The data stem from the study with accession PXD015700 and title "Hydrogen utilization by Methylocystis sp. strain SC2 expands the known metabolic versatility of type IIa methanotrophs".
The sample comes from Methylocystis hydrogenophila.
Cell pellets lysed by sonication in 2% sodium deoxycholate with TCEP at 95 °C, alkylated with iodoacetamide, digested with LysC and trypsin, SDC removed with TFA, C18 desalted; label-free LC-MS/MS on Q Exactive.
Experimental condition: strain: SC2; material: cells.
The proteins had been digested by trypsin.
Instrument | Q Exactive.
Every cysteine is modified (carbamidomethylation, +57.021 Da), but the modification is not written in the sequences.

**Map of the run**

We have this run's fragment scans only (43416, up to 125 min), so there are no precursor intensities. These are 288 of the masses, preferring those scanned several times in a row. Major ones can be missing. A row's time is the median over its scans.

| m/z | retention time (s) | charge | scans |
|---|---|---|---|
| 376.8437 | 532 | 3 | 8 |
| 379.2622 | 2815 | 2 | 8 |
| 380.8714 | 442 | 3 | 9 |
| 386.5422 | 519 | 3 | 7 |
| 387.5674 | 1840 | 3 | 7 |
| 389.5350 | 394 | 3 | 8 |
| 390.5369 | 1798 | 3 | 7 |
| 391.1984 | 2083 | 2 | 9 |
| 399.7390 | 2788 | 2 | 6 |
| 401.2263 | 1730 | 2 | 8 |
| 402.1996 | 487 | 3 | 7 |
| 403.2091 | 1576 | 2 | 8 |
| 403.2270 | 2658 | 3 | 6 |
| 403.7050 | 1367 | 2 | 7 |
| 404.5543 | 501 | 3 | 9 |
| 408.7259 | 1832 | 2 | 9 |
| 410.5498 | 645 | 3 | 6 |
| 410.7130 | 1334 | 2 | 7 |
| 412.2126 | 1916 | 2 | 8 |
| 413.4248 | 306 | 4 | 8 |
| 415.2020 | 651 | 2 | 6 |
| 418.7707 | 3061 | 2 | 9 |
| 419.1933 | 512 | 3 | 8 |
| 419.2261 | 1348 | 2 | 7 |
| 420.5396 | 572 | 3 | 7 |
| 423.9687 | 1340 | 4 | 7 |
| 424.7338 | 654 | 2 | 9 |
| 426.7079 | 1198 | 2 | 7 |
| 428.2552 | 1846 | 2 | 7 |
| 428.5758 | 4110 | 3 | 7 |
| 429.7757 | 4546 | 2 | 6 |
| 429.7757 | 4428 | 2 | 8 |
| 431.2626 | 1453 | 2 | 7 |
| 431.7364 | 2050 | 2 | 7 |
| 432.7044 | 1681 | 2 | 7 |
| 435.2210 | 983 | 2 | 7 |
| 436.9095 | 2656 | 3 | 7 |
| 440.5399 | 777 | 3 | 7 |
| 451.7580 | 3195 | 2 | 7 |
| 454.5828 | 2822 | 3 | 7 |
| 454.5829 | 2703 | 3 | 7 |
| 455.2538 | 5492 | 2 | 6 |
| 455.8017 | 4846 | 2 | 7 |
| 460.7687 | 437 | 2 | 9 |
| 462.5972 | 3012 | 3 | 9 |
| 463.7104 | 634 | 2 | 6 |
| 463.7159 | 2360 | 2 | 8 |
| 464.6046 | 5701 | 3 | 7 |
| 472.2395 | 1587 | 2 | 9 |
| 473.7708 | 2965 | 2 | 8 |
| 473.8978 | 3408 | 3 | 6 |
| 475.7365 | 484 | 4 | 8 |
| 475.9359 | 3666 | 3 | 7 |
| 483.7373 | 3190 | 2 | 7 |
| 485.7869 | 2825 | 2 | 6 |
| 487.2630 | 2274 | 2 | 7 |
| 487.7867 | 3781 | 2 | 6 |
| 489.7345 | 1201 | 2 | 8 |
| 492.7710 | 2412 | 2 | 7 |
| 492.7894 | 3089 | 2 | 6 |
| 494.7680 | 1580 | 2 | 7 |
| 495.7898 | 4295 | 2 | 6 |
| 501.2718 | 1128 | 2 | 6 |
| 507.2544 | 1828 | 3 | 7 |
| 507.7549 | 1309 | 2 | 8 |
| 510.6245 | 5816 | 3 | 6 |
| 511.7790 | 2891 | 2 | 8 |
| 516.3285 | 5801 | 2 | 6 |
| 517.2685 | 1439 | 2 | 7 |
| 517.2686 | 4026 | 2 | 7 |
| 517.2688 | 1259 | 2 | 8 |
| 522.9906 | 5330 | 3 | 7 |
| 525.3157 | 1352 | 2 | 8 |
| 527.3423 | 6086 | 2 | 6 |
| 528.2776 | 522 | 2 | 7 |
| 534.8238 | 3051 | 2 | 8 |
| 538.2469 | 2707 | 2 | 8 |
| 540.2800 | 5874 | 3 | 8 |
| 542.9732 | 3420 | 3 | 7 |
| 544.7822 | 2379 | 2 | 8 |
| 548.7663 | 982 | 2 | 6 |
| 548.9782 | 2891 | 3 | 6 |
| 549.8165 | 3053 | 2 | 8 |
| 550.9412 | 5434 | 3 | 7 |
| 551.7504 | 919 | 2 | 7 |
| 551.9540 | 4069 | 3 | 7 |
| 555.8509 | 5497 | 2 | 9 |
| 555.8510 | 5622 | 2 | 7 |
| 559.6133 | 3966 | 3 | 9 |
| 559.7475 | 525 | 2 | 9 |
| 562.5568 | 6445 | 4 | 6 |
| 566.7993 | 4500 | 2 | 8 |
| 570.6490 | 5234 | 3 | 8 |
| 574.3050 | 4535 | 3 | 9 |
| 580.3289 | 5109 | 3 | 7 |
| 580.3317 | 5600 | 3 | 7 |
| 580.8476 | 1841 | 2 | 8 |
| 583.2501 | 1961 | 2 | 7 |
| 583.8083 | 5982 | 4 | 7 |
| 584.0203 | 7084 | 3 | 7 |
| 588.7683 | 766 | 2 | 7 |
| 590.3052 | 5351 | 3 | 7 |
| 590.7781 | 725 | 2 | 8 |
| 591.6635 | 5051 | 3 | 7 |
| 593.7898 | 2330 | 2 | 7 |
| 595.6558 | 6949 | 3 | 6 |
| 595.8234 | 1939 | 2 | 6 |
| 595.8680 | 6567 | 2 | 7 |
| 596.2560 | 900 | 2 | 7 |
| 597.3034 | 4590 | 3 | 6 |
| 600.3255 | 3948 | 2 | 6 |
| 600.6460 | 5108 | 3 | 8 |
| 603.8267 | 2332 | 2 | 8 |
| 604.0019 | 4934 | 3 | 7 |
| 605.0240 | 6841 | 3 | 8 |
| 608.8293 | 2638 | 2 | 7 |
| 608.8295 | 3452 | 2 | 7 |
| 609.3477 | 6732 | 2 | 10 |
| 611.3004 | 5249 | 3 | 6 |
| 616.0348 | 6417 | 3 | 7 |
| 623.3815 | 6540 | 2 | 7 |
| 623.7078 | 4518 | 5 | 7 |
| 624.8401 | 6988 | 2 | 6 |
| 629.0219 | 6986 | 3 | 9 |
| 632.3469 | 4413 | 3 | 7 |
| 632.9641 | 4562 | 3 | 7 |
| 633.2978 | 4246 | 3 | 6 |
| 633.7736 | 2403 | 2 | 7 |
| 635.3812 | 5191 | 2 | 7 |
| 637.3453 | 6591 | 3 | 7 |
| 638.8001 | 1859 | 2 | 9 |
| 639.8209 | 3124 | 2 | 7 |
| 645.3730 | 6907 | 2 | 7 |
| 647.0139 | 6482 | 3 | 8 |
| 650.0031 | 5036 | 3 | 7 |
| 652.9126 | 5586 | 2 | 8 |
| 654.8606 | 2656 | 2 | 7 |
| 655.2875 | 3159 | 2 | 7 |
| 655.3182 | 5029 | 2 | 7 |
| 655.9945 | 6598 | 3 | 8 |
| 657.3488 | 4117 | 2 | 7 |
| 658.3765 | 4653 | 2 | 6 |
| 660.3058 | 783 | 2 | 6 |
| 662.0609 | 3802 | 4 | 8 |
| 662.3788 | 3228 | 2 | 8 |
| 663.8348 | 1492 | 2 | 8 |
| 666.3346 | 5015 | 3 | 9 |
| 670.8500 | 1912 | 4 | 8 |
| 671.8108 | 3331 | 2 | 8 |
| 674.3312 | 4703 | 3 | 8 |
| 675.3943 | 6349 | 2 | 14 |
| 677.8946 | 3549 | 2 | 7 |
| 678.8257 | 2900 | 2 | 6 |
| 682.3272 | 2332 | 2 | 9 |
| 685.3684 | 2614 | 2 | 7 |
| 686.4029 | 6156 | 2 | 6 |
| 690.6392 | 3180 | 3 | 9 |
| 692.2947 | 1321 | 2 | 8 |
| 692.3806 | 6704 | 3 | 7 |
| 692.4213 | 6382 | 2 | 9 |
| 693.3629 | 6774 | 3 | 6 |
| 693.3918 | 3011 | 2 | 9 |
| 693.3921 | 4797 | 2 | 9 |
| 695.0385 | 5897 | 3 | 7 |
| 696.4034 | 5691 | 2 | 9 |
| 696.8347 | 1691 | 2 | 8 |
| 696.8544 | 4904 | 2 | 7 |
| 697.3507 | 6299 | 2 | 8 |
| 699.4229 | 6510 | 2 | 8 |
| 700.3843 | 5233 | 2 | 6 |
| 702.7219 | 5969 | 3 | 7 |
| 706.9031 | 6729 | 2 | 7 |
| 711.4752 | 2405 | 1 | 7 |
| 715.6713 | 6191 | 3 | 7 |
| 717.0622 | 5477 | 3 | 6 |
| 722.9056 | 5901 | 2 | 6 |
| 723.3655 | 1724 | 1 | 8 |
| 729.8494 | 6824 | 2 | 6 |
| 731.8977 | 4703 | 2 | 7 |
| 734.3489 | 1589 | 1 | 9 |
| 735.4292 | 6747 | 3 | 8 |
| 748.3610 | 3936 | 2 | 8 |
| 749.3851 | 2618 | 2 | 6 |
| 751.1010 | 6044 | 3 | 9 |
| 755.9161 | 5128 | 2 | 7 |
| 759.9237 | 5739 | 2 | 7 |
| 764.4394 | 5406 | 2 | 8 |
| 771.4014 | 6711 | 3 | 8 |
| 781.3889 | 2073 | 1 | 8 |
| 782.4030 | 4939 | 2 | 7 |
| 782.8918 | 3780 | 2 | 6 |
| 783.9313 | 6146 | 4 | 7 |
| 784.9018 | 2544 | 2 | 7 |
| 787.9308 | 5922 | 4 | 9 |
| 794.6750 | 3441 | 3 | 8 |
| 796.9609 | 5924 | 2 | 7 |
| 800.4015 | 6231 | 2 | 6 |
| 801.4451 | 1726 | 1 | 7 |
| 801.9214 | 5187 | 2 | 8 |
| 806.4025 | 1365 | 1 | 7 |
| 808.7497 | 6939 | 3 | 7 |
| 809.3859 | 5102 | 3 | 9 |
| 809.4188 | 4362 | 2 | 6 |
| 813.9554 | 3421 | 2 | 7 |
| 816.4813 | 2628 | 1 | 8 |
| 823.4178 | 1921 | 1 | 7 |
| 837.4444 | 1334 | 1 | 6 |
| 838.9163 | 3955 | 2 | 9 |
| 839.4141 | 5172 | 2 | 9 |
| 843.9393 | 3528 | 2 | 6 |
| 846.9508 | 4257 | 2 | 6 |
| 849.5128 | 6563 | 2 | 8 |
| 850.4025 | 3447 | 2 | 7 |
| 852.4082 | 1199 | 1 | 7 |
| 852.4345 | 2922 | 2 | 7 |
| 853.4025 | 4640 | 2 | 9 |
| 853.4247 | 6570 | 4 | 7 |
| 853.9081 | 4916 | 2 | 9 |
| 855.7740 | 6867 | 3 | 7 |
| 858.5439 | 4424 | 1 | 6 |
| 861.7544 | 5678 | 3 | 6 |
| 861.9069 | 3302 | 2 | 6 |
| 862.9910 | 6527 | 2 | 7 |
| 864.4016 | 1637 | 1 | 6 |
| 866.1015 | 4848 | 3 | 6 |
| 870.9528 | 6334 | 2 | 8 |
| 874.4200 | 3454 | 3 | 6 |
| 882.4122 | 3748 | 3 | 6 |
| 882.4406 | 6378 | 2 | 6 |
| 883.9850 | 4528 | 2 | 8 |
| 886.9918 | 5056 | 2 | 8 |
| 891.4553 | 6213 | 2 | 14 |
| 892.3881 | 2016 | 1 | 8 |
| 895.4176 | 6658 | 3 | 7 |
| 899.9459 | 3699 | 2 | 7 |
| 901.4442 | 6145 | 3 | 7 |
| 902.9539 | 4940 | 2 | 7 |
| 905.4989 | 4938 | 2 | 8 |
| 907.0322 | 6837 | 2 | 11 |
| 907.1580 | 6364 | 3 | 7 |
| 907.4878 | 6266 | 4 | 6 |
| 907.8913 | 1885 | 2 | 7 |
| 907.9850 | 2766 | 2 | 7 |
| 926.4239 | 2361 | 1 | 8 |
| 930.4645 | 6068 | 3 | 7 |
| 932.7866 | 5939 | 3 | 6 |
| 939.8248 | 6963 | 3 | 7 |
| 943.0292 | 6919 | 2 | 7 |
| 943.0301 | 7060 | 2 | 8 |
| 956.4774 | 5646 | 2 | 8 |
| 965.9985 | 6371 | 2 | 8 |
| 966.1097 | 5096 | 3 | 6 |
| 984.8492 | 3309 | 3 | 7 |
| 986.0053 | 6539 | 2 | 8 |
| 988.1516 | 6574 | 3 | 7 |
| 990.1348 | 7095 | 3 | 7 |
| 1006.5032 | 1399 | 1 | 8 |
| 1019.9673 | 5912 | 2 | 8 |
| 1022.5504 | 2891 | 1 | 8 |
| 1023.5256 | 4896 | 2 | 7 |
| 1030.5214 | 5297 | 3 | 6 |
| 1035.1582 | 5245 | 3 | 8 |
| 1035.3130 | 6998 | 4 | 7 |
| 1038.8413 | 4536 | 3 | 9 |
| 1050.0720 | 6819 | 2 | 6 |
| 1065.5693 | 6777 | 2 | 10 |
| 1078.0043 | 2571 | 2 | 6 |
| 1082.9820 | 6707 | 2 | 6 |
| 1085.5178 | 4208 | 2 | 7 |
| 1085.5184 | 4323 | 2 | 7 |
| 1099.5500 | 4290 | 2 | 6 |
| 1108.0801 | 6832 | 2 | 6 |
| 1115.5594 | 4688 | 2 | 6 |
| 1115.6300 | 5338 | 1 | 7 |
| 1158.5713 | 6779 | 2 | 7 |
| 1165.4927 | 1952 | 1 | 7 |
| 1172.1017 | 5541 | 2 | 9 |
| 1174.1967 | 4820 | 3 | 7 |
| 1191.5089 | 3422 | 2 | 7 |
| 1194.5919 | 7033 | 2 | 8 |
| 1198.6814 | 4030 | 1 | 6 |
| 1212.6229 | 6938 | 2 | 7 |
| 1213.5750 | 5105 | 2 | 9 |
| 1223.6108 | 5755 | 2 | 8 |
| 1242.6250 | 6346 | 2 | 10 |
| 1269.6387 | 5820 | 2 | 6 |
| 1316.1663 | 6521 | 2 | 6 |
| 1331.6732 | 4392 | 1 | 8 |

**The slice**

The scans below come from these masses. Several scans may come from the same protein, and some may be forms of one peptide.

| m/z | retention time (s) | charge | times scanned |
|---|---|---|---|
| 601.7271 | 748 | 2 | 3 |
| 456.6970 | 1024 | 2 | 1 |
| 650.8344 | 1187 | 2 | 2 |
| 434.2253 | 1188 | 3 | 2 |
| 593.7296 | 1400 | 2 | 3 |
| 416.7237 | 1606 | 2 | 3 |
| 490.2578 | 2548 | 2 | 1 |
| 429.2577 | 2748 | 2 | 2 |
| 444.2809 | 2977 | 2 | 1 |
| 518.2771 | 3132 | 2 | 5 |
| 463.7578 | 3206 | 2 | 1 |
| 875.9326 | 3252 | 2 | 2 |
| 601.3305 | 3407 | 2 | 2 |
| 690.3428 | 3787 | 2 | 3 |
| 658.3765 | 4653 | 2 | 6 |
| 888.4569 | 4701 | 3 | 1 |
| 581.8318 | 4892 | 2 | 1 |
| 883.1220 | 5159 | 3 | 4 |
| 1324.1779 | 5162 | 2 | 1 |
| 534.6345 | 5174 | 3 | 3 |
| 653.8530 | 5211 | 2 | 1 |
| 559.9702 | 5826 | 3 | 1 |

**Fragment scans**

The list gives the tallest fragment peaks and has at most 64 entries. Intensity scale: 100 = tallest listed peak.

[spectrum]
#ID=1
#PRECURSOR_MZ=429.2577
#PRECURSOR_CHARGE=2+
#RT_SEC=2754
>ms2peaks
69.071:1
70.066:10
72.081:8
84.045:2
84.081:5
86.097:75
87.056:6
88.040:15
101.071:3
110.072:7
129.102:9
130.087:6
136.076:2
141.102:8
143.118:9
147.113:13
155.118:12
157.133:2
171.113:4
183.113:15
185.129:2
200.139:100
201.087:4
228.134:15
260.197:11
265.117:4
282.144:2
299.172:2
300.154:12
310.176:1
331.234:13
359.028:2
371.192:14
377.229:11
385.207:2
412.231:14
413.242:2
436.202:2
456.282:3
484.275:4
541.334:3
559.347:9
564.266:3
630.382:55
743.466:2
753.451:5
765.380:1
Proposed sequence: NIAEVALK, 0.99
Fragment annotation: 72.08 is Imm-V | 84.05 is Imm-E-H2O | 84.08 is Imm-K-NH3 | 86.10 is Imm-L/I | 87.06 is a1 | 129.10 is y1-H2O | 130.09 is y1-NH3 | 143.12 is internal VA-CO | 147.11 is y1 | 157.13 is internal IA-CO | 171.11 is internal VA | 185.13 is internal IA | 200.14 is a2 | 201.09 is internal AE | 228.13 is b2 | 260.20 is y2 | 282.14 is b3-NH3 | 299.17 is b3 | 300.15 is internal AEV | 331.23 is y3 | 371.19 is internal AEVA | 413.24 is internal IAEV | 541.33 is y5-H2O | 559.35 is y5 | 630.38 is y6 | 743.47 is y7

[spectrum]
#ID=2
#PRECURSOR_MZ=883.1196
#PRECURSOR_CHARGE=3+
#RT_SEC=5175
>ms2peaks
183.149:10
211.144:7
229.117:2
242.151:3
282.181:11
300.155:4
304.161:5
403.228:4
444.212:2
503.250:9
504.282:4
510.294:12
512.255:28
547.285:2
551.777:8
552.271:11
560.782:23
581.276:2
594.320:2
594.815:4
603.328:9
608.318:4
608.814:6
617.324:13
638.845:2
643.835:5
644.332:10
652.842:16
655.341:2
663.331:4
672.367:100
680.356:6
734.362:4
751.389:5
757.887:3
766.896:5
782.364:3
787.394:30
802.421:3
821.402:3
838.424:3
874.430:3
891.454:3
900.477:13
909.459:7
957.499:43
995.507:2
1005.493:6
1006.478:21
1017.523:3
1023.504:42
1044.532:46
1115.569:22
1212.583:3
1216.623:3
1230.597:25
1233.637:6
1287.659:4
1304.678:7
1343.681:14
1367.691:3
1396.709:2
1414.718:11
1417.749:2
Proposed sequence: QLAMHVASANPLALDASGLDPATVER, 0.99
Fragment annotation: 183.15 is internal PL-CO | 211.14 is internal PL | 229.12 is internal LD | 242.15 is b2 | 282.18 is internal PLA | 300.16 is internal ALD | 304.16 is y2 | 403.23 is y3 | 503.25 is b10-H2O++ | 504.28 is y4 | 510.29 is internal PLALD | 512.26 is b10++ | 551.78 is b11-H2O++ | 552.27 is b11-NH3++ | 560.78 is b11++ | 608.32 is b12-H2O++ | 608.81 is b12-NH3++ | 617.32 is b12++ | 643.84 is b13-H2O++ | 644.33 is b13-NH3++ | 652.84 is b13++ | 655.34 is y6-NH3 | 663.33 is b6-NH3 | 672.37 is y6 | 680.36 is b6 | 734.36 is b7-NH3 | 751.39 is b7 | 757.89 is b15-H2O++ | 766.90 is b15++ | 787.39 is y7 | 802.42 is b16++ | 821.40 is b8-NH3 | 838.42 is b8 | 891.45 is b9-H2O | 900.48 is y8 | 909.46 is b9 | 957.50 is y9 | 995.51 is a10 | 1005.49 is b10-H2O | 1006.48 is b10-NH3 | 1023.50 is b10 | 1044.53 is y10 | 1115.57 is y11 | 1212.58 is y12-H2O | 1216.62 is b12-NH3 | 1230.60 is y12 | 1233.64 is b12 | 1287.66 is b13-NH3 | 1304.68 is b13 | 1343.68 is y13 | 1396.71 is y14-H2O | 1414.72 is y14 | 1417.75 is b14

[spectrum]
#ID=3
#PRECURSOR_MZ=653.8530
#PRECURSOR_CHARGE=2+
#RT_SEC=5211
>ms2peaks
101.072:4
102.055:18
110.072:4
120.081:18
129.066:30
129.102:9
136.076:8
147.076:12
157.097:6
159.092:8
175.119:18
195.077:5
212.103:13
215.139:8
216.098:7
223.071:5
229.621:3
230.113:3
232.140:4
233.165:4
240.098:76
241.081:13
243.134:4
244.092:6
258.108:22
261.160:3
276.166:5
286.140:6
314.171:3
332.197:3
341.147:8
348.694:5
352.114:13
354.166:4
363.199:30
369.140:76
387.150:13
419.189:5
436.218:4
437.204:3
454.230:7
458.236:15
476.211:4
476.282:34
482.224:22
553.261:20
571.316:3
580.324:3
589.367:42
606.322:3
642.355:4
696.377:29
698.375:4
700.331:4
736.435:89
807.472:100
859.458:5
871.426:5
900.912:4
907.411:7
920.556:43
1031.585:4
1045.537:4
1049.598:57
Proposed sequence: EQELAFLLSTR, 0.99
Fragment annotation: 101.07 is Imm-Q | 102.06 is a1 | 120.08 is Imm-F | 175.12 is y1 | 215.14 is internal EL-CO | 230.11 is a2 | 233.17 is internal FL-CO | 240.10 is b2-H2O | 241.08 is b2-NH3 | 243.13 is internal EL | 258.11 is b2 | 261.16 is internal FL | 276.17 is y2 | 314.17 is internal ELA | 332.20 is internal LAF | 363.20 is y3 | 369.14 is b3-H2O | 387.15 is b3 | 476.28 is y4 | 482.22 is b4-H2O | 553.26 is b5-H2O | 580.32 is y10-H2O++ | 589.37 is y5 | 700.33 is b6-H2O | 736.44 is y6 | 807.47 is y7 | 920.56 is y8 | 1031.59 is y9-H2O | 1049.60 is y9

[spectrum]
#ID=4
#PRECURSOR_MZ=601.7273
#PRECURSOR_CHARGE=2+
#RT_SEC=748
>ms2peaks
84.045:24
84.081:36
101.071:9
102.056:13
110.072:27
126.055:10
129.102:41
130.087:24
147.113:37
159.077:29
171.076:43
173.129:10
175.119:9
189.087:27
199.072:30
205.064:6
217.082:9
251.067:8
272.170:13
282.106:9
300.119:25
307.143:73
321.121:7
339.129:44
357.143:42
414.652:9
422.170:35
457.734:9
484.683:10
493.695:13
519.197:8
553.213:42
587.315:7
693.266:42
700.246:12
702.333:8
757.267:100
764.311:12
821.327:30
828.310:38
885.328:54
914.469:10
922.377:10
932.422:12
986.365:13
Proposed sequence: ESTGAGM[Oxidation]MDCK, 0.90; alternatively ESTGAGMM[Oxidation]DCK, 0.10
Same sequence; the site is what is uncertain.
Fragment annotation, taking the likeliest candidate: 84.05 is Imm-E-H2O | 84.08 is Imm-K-NH3 | 102.06 is a1 | 129.10 is y1-H2O | 130.09 is y1-NH3 | 147.11 is y1 | 159.08 is internal TG | 189.09 is a2 | 199.07 is b2-H2O | 205.06 is internal GM[Oxidation] | 217.08 is b2 | 300.12 is b3-H2O | 307.14 is y2 | 357.14 is b4-H2O | 414.65 is y7++ | 422.17 is y3 | 484.68 is y9-H2O++ | 493.70 is y9++ | 553.21 is y4 | 693.27 is y6-CH4SO | 700.25 is y5 | 757.27 is y6 | 764.31 is y7-CH4SO | 821.33 is y8-CH4SO | 828.31 is y7 | 885.33 is y8 | 922.38 is y9-CH4SO | 986.37 is y9

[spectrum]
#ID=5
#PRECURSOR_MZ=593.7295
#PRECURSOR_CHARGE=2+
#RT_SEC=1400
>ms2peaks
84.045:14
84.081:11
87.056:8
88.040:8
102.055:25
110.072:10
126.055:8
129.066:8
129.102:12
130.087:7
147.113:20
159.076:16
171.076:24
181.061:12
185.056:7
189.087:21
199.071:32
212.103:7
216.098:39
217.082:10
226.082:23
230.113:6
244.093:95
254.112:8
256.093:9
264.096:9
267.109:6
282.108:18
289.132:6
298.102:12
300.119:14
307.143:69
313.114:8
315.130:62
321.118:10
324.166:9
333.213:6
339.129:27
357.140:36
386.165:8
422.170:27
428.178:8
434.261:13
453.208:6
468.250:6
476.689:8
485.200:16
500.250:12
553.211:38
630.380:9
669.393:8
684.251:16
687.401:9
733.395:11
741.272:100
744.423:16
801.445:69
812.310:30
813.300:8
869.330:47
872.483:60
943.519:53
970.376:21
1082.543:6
Relative to scan 4, this peptide measures about 16.00 Da lighter. The peaks in common include that scan's b2, y1, y2, y3 and y4. Shifted by that mass: that scan's y5 to 684.25, y6 to 741.27, y7 to 812.31, y8 to 869.33, y9 to 970.38.
Proposed sequence: ESTGAGMMDCK, 0.99
Fragment annotation: 84.05 is Imm-E-H2O | 84.08 is Imm-K-NH3 | 88.04 is Imm-D | 102.06 is a1 | 129.07 is internal GA | 129.10 is y1-H2O | 130.09 is y1-NH3 | 147.11 is y1 | 159.08 is internal TG | 189.09 is a2 | 199.07 is b2-H2O | 212.10 is internal TGA-H2O | 217.08 is b2 | 230.11 is internal TGA | 289.13 is y2-H2O | 300.12 is b3-H2O | 307.14 is y2 | 357.14 is b4-H2O | 422.17 is y3 | 428.18 is b5-H2O | 476.69 is y9-H2O++ | 485.20 is b6-H2O | 553.21 is y4 | 684.25 is y5 | 741.27 is y6 | 812.31 is y7 | 869.33 is y8 | 970.38 is y9

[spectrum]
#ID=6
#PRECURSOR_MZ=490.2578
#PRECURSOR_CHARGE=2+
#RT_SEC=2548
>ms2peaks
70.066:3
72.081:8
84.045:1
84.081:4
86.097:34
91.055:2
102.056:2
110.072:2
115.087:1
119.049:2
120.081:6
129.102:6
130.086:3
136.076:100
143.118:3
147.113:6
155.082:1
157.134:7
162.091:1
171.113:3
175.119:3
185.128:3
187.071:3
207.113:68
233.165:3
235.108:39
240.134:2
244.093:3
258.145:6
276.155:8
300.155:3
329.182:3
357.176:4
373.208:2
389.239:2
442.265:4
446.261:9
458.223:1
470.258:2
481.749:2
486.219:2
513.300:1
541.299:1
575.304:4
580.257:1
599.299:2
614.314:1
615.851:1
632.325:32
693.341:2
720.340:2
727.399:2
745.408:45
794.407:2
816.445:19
Proposed sequence: YALGEGIEK, 0.99
Fragment annotation: 84.05 is Imm-E-H2O | 84.08 is Imm-K-NH3 | 86.10 is Imm-L/I | 102.06 is Imm-E | 129.10 is y1-H2O | 130.09 is y1-NH3 | 136.08 is Imm-Y | 143.12 is internal LG-CO | 147.11 is y1 | 157.13 is internal AL-CO | 171.11 is internal LG | 185.13 is internal AL | 187.07 is internal GE | 207.11 is a2 | 235.11 is b2 | 244.09 is internal GEG | 258.15 is y2-H2O | 276.16 is y2 | 300.16 is internal LGE | 357.18 is internal LGEG | 373.21 is y7++ | 389.24 is y3 | 446.26 is y4 | 481.75 is precursor-NH3++ | 575.30 is y5 | 614.31 is y6-H2O | 632.33 is y6 | 727.40 is y7-H2O | 745.41 is y7 | 816.45 is y8

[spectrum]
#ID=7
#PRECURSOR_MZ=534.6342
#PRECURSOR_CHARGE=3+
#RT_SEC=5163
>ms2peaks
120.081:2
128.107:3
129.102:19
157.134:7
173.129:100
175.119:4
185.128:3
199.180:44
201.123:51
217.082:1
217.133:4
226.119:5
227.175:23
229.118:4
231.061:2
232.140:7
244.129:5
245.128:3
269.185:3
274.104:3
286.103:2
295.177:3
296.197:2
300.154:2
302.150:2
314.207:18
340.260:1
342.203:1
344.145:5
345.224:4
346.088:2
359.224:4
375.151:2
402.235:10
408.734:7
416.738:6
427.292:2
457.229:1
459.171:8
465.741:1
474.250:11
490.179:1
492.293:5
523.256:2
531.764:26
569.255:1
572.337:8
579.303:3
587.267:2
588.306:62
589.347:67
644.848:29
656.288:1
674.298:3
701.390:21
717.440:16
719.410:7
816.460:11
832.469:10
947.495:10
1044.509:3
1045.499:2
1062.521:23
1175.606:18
Proposed sequence: SLLILDDDKPFLGR, 0.99
Fragment annotation: 120.08 is Imm-F | 173.13 is a2 | 175.12 is y1 | 199.18 is internal LL-CO | 201.12 is b2 | 217.13 is internal PF-CO | 227.18 is internal LL | 229.12 is internal LD | 231.06 is internal DD | 232.14 is y2 | 244.13 is internal DK | 245.13 is internal PF | 295.18 is y5++ | 296.20 is b3-H2O | 314.21 is b3 | 340.26 is internal LLI | 342.20 is internal ILD | 344.15 is internal LDD | 345.22 is y3 | 346.09 is internal DDD | 359.22 is y6++ | 416.74 is y7++ | 427.29 is b4 | 457.23 is internal ILDD | 459.17 is internal LDDD | 465.74 is y8-NH3++ | 474.25 is y8++ | 492.29 is y4 | 523.26 is y9-NH3++ | 531.76 is y9++ | 579.30 is y10-H2O++ | 588.31 is y10++ | 589.35 is y5 | 644.85 is y11++ | 701.39 is y12++ | 717.44 is y6 | 832.47 is y7 | 947.50 is y8 | 1044.51 is y9-H2O | 1045.50 is y9-NH3 | 1062.52 is y9 | 1175.61 is y10
Apparently also in the isolation window: ALDTSADIPFGLPSAK, charge 3, m/z 534.95; its peaks: 185.13 is b2 | 300.15 is b3 | 402.24 is y4 | 572.34 is y6 | 674.30 is b7 | 719.41 is y7 | 816.46 is y8

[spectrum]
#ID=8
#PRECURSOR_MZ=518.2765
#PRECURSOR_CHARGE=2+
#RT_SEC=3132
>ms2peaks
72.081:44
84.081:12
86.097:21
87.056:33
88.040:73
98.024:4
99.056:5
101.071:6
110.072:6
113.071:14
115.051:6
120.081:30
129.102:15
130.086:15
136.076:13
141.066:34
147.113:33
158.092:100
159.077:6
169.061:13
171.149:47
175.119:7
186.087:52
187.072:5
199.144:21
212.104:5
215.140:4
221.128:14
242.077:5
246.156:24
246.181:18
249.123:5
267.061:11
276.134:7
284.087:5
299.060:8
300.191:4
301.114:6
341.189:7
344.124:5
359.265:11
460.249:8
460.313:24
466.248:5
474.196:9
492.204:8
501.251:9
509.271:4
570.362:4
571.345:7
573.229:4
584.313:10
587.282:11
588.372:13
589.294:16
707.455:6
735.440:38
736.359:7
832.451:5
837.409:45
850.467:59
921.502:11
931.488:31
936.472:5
Proposed sequence: NADFQTLVK, 0.99
Fragment annotation: 72.08 is Imm-V | 84.08 is Imm-K-NH3 | 86.10 is Imm-L/I | 87.06 is a1 | 88.04 is Imm-D | 101.07 is Imm-Q | 120.08 is Imm-F | 129.10 is y1-H2O | 130.09 is y1-NH3 | 147.11 is y1 | 158.09 is a2 | 159.08 is internal AD-CO | 169.06 is b2-NH3 | 186.09 is b2 | 187.07 is internal AD | 215.14 is internal TL | 246.18 is y2 | 276.13 is internal FQ | 284.09 is b3-NH3 | 301.11 is b3 | 359.27 is y3 | 460.31 is y4 | 509.27 is precursor-H2O++ | 570.36 is y5-H2O | 571.35 is y5-NH3 | 588.37 is y5 | 735.44 is y6 | 832.45 is y7-H2O | 850.47 is y7 | 921.50 is y8

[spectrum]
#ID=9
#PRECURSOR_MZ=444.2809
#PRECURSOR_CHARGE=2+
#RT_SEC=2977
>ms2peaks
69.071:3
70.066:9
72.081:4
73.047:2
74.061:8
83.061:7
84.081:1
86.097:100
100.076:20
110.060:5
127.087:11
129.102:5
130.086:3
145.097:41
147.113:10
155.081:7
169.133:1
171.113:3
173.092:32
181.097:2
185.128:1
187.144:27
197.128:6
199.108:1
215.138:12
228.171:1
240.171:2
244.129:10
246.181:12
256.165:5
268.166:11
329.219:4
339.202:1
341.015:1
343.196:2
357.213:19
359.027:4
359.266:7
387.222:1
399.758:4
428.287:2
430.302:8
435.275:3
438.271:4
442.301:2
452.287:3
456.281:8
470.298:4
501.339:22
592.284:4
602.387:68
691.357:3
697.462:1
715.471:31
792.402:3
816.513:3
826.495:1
Proposed sequence: ATITAALVK, 0.99
Fragment annotation: 72.08 is Imm-V | 74.06 is Imm-T | 84.08 is Imm-K-NH3 | 86.10 is Imm-L/I | 129.10 is y1-H2O | 130.09 is y1-NH3 | 145.10 is a2 | 147.11 is y1 | 155.08 is b2-H2O | 173.09 is b2 | 185.13 is internal AL | 187.14 is internal TI-CO | 197.13 is internal TI-H2O | 215.14 is internal TI | 228.17 is y2-H2O | 244.13 is internal TAA | 246.18 is y2 | 256.17 is internal AAL | 268.17 is b3-H2O | 357.21 is internal ITAA | 359.27 is y3 | 387.22 is b4 | 399.76 is y8-H2O++ | 430.30 is y4 | 435.28 is precursor-H2O++ | 501.34 is y5 | 602.39 is y6 | 697.46 is y7-H2O | 715.47 is y7 | 816.51 is y8

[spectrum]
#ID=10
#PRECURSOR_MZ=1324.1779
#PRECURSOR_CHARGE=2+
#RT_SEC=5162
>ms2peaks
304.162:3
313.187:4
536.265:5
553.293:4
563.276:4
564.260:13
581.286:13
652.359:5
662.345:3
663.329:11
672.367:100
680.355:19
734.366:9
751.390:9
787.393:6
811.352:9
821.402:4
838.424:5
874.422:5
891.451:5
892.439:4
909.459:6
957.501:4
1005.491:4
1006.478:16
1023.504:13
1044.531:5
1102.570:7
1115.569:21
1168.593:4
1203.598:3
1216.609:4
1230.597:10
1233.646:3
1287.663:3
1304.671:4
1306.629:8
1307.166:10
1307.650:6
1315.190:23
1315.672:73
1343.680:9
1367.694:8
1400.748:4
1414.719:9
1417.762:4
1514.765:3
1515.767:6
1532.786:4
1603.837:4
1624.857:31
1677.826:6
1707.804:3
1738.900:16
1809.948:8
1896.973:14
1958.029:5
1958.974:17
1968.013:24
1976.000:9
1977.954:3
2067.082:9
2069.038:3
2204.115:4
The same neutral mass as scan 2, in a different charge state and at about the same time. Recurring here: scan 2's y6, y7, y9, y10, y11, y12, y13 and y14.
Proposed sequence: QLAMHVASANPLALDASGLDPATVER, 0.99
Fragment annotation: 304.16 is y2 | 313.19 is b3 | 553.29 is a5 | 563.28 is b5-H2O | 564.26 is b5-NH3 | 581.29 is b5 | 652.36 is a6 | 662.35 is b6-H2O | 663.33 is b6-NH3 | 672.37 is y6 | 680.36 is b6 | 734.37 is b7-NH3 | 751.39 is b7 | 787.39 is y7 | 821.40 is b8-NH3 | 838.42 is b8 | 891.45 is b9-H2O | 892.44 is b9-NH3 | 909.46 is b9 | 957.50 is y9 | 1005.49 is b10-H2O | 1006.48 is b10-NH3 | 1023.50 is b10 | 1044.53 is y10 | 1102.57 is y22++ | 1115.57 is y11 | 1203.60 is y24++ | 1216.61 is b12-NH3 | 1230.60 is y12 | 1233.65 is b12 | 1287.66 is b13-NH3 | 1304.67 is b13 | 1315.67 is precursor-NH3++ | 1343.68 is y13 | 1400.75 is b14-NH3 | 1414.72 is y14 | 1417.76 is b14 | 1514.77 is b15-H2O | 1515.77 is b15-NH3 | 1532.79 is b15 | 1603.84 is b16 | 1624.86 is y16 | 1738.90 is y17 | 1809.95 is y18 | 1896.97 is y19 | 1958.97 is b20-NH3 | 1968.01 is y20 | 1976.00 is b20 | 2067.08 is y21 | 2204.12 is y22

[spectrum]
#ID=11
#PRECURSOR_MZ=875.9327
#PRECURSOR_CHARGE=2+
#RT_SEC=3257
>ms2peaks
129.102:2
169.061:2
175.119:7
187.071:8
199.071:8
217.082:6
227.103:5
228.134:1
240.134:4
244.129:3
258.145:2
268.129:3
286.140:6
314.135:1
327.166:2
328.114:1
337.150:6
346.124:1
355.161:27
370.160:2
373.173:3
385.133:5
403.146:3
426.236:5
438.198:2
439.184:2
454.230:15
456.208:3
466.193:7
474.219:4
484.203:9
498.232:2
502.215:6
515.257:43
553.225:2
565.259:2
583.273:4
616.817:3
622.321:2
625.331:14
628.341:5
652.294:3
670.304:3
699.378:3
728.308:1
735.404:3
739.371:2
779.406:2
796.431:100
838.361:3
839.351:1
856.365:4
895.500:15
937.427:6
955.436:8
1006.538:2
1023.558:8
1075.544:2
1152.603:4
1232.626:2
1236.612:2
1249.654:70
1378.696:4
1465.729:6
Proposed sequence: EGVSEPEQVPALPQDR, 0.99
Fragment annotation: 169.06 is b2-H2O | 175.12 is y1 | 187.07 is b2 | 199.07 is internal SE-H2O | 217.08 is internal SE | 227.10 is internal EP | 228.13 is internal QV | 244.13 is internal GVS | 258.15 is a3 | 268.13 is b3-H2O | 286.14 is b3 | 314.14 is internal SEP | 355.16 is b4-H2O | 373.17 is b4 | 454.23 is internal PEQV | 474.22 is a5 | 484.20 is b5-H2O | 498.23 is y4-NH3 | 502.22 is b5 | 515.26 is y4 | 616.82 is y11-NH3++ | 622.32 is internal PEQVPA | 625.33 is y11++ | 628.34 is y5 | 699.38 is y6 | 728.31 is b7 | 779.41 is y7-NH3 | 796.43 is y7 | 838.36 is b8-H2O | 856.37 is b8 | 895.50 is y8 | 937.43 is b9-H2O | 955.44 is b9 | 1006.54 is y9-NH3 | 1023.56 is y9 | 1152.60 is y10 | 1232.63 is y11-NH3 | 1236.61 is b12 | 1249.65 is y11 | 1378.70 is y12 | 1465.73 is y13

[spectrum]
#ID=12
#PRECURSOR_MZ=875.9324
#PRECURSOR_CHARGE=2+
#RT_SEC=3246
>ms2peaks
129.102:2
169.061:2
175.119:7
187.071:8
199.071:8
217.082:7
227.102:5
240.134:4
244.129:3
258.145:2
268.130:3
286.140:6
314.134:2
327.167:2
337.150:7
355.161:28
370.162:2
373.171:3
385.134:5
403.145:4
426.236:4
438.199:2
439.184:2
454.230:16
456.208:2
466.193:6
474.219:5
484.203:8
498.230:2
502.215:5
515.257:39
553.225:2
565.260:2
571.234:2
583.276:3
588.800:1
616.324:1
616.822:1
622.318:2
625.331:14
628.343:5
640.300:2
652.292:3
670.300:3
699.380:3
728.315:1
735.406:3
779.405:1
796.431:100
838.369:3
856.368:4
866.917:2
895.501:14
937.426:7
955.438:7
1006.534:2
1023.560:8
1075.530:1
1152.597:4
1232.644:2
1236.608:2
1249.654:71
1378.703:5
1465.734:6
Same precursor as scan 11 and at about the same time. The peaks in common include that scan's y7, y8, y9, y10, y11, y11++, y12 and y13.
Proposed sequence: EGVSEPEQVPALPQDR, 0.99
Fragment annotation: 169.06 is b2-H2O | 175.12 is y1 | 187.07 is b2 | 199.07 is internal SE-H2O | 217.08 is internal SE | 227.10 is internal EP | 244.13 is internal GVS | 258.15 is a3 | 268.13 is b3-H2O | 286.14 is b3 | 314.13 is internal SEP | 355.16 is b4-H2O | 373.17 is b4 | 454.23 is internal PEQV | 474.22 is a5 | 484.20 is b5-H2O | 498.23 is y4-NH3 | 502.22 is b5 | 515.26 is y4 | 616.32 is y11-H2O++ | 616.82 is y11-NH3++ | 622.32 is internal PEQVPA | 625.33 is y11++ | 628.34 is y5 | 699.38 is y6 | 728.32 is b7 | 779.41 is y7-NH3 | 796.43 is y7 | 856.37 is b8 | 895.50 is y8 | 937.43 is b9-H2O | 955.44 is b9 | 1006.53 is y9-NH3 | 1023.56 is y9 | 1152.60 is y10 | 1236.61 is b12 | 1249.65 is y11 | 1378.70 is y12 | 1465.73 is y13

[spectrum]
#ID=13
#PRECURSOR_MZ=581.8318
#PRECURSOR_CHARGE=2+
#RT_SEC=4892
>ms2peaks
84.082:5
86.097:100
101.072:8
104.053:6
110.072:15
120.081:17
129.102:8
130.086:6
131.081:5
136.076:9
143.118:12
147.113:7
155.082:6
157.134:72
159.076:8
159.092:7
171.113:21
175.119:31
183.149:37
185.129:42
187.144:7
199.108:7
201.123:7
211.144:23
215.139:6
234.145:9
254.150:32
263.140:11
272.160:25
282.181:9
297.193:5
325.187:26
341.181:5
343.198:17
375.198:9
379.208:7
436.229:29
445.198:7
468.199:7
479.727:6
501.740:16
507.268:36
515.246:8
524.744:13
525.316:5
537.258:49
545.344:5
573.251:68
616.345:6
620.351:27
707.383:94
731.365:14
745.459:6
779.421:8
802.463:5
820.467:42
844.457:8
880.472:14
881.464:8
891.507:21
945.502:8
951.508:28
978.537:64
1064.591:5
Proposed sequence: ALSALSLAGGFR, 0.99
Fragment annotation: 86.10 is Imm-L/I | 120.08 is Imm-F | 131.08 is internal SA-CO | 157.13 is a2 | 159.08 is internal SA | 175.12 is y1 | 185.13 is b2 | 201.12 is internal LS | 254.15 is b3-H2O | 272.16 is b3 | 325.19 is b4-H2O | 343.20 is b4 | 379.21 is y3 | 436.23 is y4 | 507.27 is y5 | 620.35 is y6 | 707.38 is y7 | 802.46 is y8-H2O | 820.47 is y8 | 891.51 is y9 | 978.54 is y10

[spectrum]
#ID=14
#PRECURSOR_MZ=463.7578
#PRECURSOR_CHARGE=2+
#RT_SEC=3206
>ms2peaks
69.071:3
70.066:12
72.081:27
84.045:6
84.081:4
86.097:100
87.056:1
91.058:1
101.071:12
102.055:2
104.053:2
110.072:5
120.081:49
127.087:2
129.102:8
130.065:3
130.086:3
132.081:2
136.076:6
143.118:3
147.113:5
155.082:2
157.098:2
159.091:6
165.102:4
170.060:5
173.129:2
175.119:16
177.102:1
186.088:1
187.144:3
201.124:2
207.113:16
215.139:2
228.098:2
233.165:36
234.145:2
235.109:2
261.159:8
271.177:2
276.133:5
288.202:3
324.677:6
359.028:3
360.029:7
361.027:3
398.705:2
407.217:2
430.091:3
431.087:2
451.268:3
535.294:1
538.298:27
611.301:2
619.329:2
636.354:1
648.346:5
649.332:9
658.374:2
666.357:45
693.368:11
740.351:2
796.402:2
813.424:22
Proposed sequence: IFQSYLR, 0.99
Fragment annotation: 84.05 is Imm-Q-NH3 | 86.10 is Imm-L/I | 101.07 is Imm-Q | 120.08 is Imm-F | 136.08 is Imm-Y | 175.12 is y1 | 233.17 is a2 | 261.16 is b2 | 271.18 is y2-NH3 | 276.13 is internal FQ | 288.20 is y2 | 324.68 is y5-H2O++ | 398.71 is y6-NH3++ | 407.22 is y6++ | 451.27 is y3 | 538.30 is y4 | 648.35 is y5-H2O | 649.33 is y5-NH3 | 666.36 is y5 | 796.40 is y6-NH3 | 813.42 is y6

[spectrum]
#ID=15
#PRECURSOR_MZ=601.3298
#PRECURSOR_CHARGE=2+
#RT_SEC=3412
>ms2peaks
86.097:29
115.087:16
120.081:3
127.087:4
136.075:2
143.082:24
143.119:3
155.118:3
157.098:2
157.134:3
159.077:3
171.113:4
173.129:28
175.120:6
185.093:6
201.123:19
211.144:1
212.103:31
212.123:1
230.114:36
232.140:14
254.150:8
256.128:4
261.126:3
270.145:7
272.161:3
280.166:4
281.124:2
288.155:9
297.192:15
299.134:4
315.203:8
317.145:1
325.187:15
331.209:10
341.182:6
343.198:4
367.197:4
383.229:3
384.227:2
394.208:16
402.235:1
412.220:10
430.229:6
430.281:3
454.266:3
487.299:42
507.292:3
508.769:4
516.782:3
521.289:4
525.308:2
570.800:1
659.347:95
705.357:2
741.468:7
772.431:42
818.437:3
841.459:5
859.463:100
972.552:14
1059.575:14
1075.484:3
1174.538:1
Proposed sequence: AASLTVGDGVVGR, 0.99
Fragment annotation: 86.10 is Imm-L/I | 115.09 is a2 | 143.08 is b2 | 157.10 is internal VG | 159.08 is internal AS | 173.13 is internal SL-CO | 175.12 is y1 | 201.12 is internal SL | 212.10 is b3-H2O | 230.11 is b3 | 232.14 is y2 | 254.15 is internal ASL-H2O | 272.16 is internal ASL | 315.20 is a4 | 325.19 is b4-H2O | 331.21 is y3 | 343.20 is b4 | 430.28 is y4 | 487.30 is y5 | 521.29 is y11-H2O++ | 525.31 is b6-H2O | 659.35 is y7 | 841.46 is y9-H2O | 859.46 is y9 | 972.55 is y10 | 1059.58 is y11

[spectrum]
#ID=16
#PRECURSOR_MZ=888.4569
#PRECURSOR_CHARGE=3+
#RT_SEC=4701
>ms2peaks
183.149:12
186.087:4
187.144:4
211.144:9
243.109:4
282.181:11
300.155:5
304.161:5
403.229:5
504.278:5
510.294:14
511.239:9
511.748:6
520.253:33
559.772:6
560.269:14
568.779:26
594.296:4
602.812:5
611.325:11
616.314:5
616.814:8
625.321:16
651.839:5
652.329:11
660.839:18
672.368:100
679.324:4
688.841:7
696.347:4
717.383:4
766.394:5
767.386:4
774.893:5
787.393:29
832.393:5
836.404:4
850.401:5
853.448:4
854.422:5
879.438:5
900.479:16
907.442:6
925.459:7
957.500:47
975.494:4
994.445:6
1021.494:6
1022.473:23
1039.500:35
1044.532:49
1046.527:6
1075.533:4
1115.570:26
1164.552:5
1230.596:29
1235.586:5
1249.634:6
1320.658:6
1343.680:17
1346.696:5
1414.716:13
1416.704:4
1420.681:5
Against scan 10, this peptide measures about 16.01 Da heavier. Shared peaks include scan 10's y6, y7, y9, y10, y11, y12, y13 and y14. Moved by the same mass: scan 10's b6 to 696.35, b7 to 767.39, b8 to 854.42, b9 to 925.46, b10 to 1039.50.
Proposed sequence: QLAM[Oxidation]HVASANPLALDASGLDPATVER, 0.90
Fragment annotation: 183.15 is internal PL-CO | 186.09 is internal AN | 211.14 is internal PL | 282.18 is internal PLA | 300.16 is internal ALD | 304.16 is y2 | 403.23 is y3 | 504.28 is y4 | 510.29 is internal PLALD | 520.25 is b10++ | 559.77 is b11-H2O++ | 560.27 is b11-NH3++ | 568.78 is b11++ | 616.31 is b12-H2O++ | 616.81 is b12-NH3++ | 625.32 is b12++ | 651.84 is b13-H2O++ | 652.33 is b13-NH3++ | 660.84 is b13++ | 672.37 is y6 | 679.32 is b6-NH3 | 696.35 is b6 | 717.38 is b14++ | 767.39 is b7 | 774.89 is b15++ | 787.39 is y7 | 836.40 is b8-H2O | 854.42 is b8 | 900.48 is y8 | 907.44 is b9-H2O | 925.46 is b9 | 957.50 is y9 | 975.49 is y20-H2O++ | 1021.49 is b10-H2O | 1022.47 is b10-NH3 | 1039.50 is b10 | 1044.53 is y10 | 1115.57 is y11 | 1230.60 is y12 | 1249.63 is b12 | 1343.68 is y13 | 1414.72 is y14

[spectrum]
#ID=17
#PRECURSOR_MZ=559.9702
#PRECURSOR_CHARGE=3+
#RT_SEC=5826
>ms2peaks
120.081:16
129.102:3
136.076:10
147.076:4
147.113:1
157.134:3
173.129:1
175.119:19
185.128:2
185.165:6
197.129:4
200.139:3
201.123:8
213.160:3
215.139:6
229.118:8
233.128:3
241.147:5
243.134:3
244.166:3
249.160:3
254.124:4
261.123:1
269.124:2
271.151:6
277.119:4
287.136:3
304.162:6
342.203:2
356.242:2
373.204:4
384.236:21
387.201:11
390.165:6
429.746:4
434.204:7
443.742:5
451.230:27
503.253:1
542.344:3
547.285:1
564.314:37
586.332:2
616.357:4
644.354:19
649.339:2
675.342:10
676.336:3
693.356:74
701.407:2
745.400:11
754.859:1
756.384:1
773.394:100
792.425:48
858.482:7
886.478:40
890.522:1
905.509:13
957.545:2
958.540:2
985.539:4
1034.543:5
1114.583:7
Proposed sequence: unknown

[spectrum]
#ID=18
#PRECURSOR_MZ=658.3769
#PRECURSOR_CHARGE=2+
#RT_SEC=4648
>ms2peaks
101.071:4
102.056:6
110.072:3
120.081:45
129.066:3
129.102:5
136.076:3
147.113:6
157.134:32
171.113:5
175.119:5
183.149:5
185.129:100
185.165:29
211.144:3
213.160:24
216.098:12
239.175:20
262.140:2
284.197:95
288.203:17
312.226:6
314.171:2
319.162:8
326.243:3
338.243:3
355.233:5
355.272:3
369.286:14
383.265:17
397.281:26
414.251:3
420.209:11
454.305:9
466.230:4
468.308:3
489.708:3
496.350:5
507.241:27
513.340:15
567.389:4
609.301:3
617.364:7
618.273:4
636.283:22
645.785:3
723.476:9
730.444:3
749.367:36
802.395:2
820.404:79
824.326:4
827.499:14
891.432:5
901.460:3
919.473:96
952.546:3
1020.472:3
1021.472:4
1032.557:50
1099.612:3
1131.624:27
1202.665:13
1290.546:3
Proposed sequence: IAVIVALESTGDK, 0.99
Fragment annotation: 102.06 is Imm-E | 129.10 is y1-H2O | 147.11 is y1 | 157.13 is a2 | 171.11 is internal AV | 185.13 is b2 | 185.17 is internal VI-CO | 213.16 is internal VI | 262.14 is y2 | 284.20 is b3 | 312.23 is internal VIV | 314.17 is internal ALE | 319.16 is y3 | 369.29 is a4 | 383.27 is internal AVIV | 397.28 is b4 | 420.21 is y4 | 496.35 is b5 | 507.24 is y5 | 567.39 is b6 | 618.27 is y6-H2O | 636.28 is y6 | 749.37 is y7 | 802.40 is y8-H2O | 820.40 is y8 | 901.46 is y9-H2O | 919.47 is y9 | 1032.56 is y10 | 1131.62 is y11 | 1202.67 is y12

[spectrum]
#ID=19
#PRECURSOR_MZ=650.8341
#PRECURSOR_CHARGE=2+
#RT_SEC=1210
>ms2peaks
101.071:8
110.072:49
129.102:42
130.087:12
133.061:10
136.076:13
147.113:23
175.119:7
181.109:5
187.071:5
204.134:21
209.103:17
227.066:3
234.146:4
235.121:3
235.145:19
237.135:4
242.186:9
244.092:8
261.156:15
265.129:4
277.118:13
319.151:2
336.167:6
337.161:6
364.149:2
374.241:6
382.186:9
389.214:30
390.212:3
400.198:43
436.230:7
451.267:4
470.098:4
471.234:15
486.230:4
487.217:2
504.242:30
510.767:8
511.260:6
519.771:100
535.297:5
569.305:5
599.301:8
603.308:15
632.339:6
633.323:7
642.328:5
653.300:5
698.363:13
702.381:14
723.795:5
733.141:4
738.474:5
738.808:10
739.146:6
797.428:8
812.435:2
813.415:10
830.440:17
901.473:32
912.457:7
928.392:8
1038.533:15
Proposed sequence: YVHAQVVDGQGK, 0.99
Fragment annotation: 101.07 is Imm-Q | 110.07 is Imm-H | 129.10 is y1-H2O | 130.09 is y1-NH3 | 136.08 is Imm-Y | 147.11 is y1 | 181.11 is internal HA-CO | 204.13 is y2 | 209.10 is internal HA | 235.15 is a2 | 237.14 is internal VH | 337.16 is internal HAQ | 382.19 is b3-H2O | 389.21 is y4 | 390.21 is b7-H2O++ | 400.20 is b3 | 436.23 is internal VHAQ | 471.23 is b4 | 486.23 is y5-H2O | 487.22 is y5-NH3 | 504.24 is y5 | 510.77 is y10-H2O++ | 511.26 is y10-NH3++ | 519.77 is y10++ | 569.31 is y11++ | 603.31 is y6 | 642.33 is precursor-NH3++ | 698.36 is b6 | 702.38 is y7 | 797.43 is b7 | 813.42 is y8-NH3 | 830.44 is y8 | 901.47 is y9 | 912.46 is b8 | 1038.53 is y10

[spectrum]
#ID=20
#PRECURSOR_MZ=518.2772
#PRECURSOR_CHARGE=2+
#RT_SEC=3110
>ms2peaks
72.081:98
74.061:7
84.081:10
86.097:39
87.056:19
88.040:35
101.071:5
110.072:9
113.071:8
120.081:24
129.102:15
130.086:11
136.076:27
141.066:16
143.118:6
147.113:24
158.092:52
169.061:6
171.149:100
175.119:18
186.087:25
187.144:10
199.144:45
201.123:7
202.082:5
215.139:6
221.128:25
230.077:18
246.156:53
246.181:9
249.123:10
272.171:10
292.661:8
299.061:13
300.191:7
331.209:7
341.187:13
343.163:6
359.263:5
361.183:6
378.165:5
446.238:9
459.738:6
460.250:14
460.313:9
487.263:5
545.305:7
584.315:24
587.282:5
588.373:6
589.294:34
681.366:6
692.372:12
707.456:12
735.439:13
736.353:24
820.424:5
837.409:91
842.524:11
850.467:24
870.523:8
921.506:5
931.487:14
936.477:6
Same precursor as scan 8 and at about the same time. Shared peaks include scan 8's y1, y2, y3, y4, y5, y6, y7 and y8.
Proposed sequence: NADFQTLVK, 0.99
Fragment annotation: 72.08 is Imm-V | 74.06 is Imm-T | 84.08 is Imm-K-NH3 | 86.10 is Imm-L/I | 87.06 is a1 | 88.04 is Imm-D | 101.07 is Imm-Q | 120.08 is Imm-F | 129.10 is y1-H2O | 130.09 is y1-NH3 | 147.11 is y1 | 158.09 is a2 | 169.06 is b2-NH3 | 186.09 is b2 | 246.18 is y2 | 359.26 is y3 | 460.31 is y4 | 588.37 is y5 | 735.44 is y6 | 850.47 is y7 | 921.51 is y8

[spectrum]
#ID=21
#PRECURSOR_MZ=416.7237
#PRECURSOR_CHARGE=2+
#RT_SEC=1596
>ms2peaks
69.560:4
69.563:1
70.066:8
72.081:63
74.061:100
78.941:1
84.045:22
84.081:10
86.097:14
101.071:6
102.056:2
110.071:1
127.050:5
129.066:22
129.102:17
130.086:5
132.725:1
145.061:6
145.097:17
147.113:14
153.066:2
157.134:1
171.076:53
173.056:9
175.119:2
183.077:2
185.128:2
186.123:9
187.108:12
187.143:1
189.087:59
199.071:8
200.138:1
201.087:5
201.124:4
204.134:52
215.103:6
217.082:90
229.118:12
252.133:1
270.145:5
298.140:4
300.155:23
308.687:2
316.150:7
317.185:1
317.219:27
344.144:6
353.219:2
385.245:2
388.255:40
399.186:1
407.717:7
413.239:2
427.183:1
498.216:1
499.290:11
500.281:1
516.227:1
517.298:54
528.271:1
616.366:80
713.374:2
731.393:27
Proposed sequence: none found

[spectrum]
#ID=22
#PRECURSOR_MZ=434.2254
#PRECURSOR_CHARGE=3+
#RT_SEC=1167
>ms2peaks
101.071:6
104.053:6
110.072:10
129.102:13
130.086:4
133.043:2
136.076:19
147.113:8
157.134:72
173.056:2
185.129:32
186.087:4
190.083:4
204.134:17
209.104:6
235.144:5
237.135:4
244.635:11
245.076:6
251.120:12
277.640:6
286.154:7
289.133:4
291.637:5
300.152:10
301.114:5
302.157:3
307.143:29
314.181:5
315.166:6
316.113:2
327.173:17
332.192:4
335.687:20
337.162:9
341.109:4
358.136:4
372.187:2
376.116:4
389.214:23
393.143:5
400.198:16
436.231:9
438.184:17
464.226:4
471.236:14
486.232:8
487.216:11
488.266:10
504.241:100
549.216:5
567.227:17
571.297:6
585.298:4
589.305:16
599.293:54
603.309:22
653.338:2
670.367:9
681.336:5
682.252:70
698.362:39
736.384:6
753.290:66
The same neutral mass as scan 19, at another charge. The peaks in common include that scan's b3, b4, b6, y1, y2, y4, y5 and y6.
Proposed sequence: YVHAQVVDGQGK, 0.99
Fragment annotation: 101.07 is Imm-Q | 110.07 is Imm-H | 129.10 is y1-H2O | 130.09 is y1-NH3 | 136.08 is Imm-Y | 147.11 is y1 | 173.06 is internal DG | 186.09 is internal GQ | 204.13 is y2 | 209.10 is internal HA | 235.14 is a2 | 237.14 is internal VH | 291.64 is b5-NH3++ | 300.15 is b5++ | 301.11 is internal DGQ | 302.16 is y6++ | 314.18 is y3-H2O | 315.17 is y3-NH3 | 332.19 is y3 | 337.16 is internal HAQ | 358.14 is internal DGQG | 372.19 is y4-NH3 | 389.21 is y4 | 400.20 is b3 | 436.23 is internal VHAQ | 471.24 is b4 | 486.23 is y5-H2O | 487.22 is y5-NH3 | 504.24 is y5 | 571.30 is a5 | 585.30 is y6-H2O | 599.29 is b5 | 603.31 is y6 | 670.37 is a6 | 681.34 is b6-NH3 | 698.36 is b6
Apparently also in the isolation window: LADEMCK, charge 2, m/z 433.69; its peaks: 185.13 is b2 | 307.14 is y2 | 438.18 is y3 | 567.23 is y4 | 682.25 is y5 | 753.29 is y6

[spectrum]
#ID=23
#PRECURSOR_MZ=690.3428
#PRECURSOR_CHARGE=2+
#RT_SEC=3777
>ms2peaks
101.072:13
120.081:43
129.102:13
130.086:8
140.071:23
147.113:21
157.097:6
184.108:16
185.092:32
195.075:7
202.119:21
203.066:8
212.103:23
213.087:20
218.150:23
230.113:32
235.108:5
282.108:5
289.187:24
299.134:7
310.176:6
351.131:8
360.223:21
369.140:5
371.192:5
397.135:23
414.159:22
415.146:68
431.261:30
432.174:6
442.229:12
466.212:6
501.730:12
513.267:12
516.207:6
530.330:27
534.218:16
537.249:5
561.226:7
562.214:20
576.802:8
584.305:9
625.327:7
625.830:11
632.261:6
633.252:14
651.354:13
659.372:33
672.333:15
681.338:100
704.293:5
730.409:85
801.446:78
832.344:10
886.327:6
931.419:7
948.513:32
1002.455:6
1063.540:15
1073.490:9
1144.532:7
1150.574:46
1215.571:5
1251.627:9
Proposed sequence: QTSDFAAEVAAAAK, 0.99
Fragment annotation: 101.07 is a1 | 120.08 is Imm-F | 129.10 is y1-H2O | 130.09 is y1-NH3 | 147.11 is y1 | 202.12 is a2 | 203.07 is internal SD | 212.10 is b2-H2O | 213.09 is b2-NH3 | 218.15 is y2 | 230.11 is b2 | 289.19 is y3 | 299.13 is b3-H2O | 360.22 is y4 | 371.19 is internal AAEV | 414.16 is b4-H2O | 415.15 is b4-NH3 | 431.26 is y5 | 432.17 is b4 | 530.33 is y6 | 561.23 is b5-H2O | 562.21 is b5-NH3 | 632.26 is b6-H2O | 633.25 is b6-NH3 | 659.37 is y7 | 681.34 is precursor-H2O++ | 704.29 is b7-NH3 | 730.41 is y8 | 801.45 is y9 | 832.34 is b8-H2O | 931.42 is b9-H2O | 948.51 is y10 | 1002.46 is b10-H2O | 1063.54 is y11 | 1073.49 is b11-H2O | 1144.53 is b12-H2O | 1150.57 is y12 | 1215.57 is b13-H2O | 1251.63 is y13

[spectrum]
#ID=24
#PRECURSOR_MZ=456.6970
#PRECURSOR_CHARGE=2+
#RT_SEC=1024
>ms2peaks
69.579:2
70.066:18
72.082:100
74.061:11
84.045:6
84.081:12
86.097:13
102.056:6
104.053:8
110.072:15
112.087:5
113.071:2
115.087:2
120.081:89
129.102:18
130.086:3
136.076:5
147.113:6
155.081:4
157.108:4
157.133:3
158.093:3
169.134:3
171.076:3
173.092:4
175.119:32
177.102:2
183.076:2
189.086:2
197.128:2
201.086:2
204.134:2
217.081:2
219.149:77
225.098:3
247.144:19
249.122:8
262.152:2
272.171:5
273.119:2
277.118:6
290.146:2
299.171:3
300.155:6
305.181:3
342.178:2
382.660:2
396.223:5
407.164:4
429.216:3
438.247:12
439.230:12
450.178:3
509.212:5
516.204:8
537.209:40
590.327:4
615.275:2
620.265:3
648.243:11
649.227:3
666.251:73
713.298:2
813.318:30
Proposed sequence: VFESCDR, 0.99
Fragment annotation: 72.08 is Imm-V | 84.05 is Imm-E-H2O | 102.06 is Imm-E | 112.09 is Imm-R-NH3 | 120.08 is Imm-F | 157.11 is y1-H2O | 158.09 is y1-NH3 | 175.12 is y1 | 189.09 is internal ES-CO | 217.08 is internal ES | 219.15 is a2 | 247.14 is b2 | 249.12 is internal FE-CO | 273.12 is y2-NH3 | 277.12 is internal FE | 290.15 is y2 | 407.16 is y6++ | 450.18 is y3 | 537.21 is y4 | 648.24 is y5-H2O | 649.23 is y5-NH3 | 666.25 is y5 | 813.32 is y6

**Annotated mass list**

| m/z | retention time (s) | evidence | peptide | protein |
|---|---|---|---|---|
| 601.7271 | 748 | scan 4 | ESTGAGM[Oxidation]MDCK (site uncertain) | tsf |
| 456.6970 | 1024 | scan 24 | VFESCDR | ActR/PrrA/RegA family redox response regulator transcription factor (A0ABX6EFT5) |
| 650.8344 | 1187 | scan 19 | YVHAQVVDGQGK | tsf |
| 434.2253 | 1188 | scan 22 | YVHAQVVDGQGK | tsf |
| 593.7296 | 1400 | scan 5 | ESTGAGMMDCK | tsf |
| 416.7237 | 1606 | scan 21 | no label | - |
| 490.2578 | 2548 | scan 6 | YALGEGIEK | tsf |
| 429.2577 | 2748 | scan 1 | NIAEVALK | tsf |
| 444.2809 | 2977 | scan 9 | ATITAALVK | tsf |
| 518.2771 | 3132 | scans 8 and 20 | NADFQTLVK | tsf |
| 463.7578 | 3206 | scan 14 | IFQSYLR | ChbG/HpnK family deacetylase (A0A3G8M356) |
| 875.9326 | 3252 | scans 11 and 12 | EGVSEPEQVPALPQDR | ActR/PrrA/RegA family redox response regulator transcription factor (A0ABX6EFT5) |
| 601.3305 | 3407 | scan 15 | AASLTVGDGVVGR | a variant or close relative of tsf |
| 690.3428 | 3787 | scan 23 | QTSDFAAEVAAAAK | tsf |
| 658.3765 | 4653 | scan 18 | IAVIVALESTGDK | a variant or close relative of tsf |
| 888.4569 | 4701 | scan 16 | QLAM[Oxidation]HVASANPLALDASGLDPATVER | tsf |
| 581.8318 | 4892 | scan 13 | ALSALSLAGGFR | ChbG/HpnK family deacetylase (A0A3G8M356) |
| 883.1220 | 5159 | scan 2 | QLAMHVASANPLALDASGLDPATVER | tsf |
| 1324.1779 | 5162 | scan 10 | QLAMHVASANPLALDASGLDPATVER | tsf |
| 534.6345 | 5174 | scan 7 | SLLILDDDKPFLGR | ActR/PrrA/RegA family redox response regulator transcription factor (A0ABX6EFT5) |
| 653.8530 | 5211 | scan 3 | EQELAFLLSTR | ChbG/HpnK family deacetylase (A0A3G8M356) |
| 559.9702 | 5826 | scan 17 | no label | - |

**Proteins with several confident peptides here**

- Scans 1, 2, 4, 5, 6, 8, 9, 10, 15, 16, 18, 19, 20, 22 and 23: 10 peptides of Elongation factor Ts (tsf, A0ABX6EFK5, Methylocystis rosea) or of its close relatives.
- Scans 3, 13 and 14: 3 peptides of ChbG/HpnK family deacetylase (EHO51_06200, A0A3G8M356, Methylocystis rosea). These scans cover residues 178-189, 218-224 and 254-264 of its 294 residues.
- Scans 7, 11, 12 and 24: 3 peptides of ActR/PrrA/RegA family redox response regulator transcription factor (F7D13_01580, A0ABX6EFT5, Methylocystis rosea). These scans cover residues 11-40 and 165-171 of its 197 residues.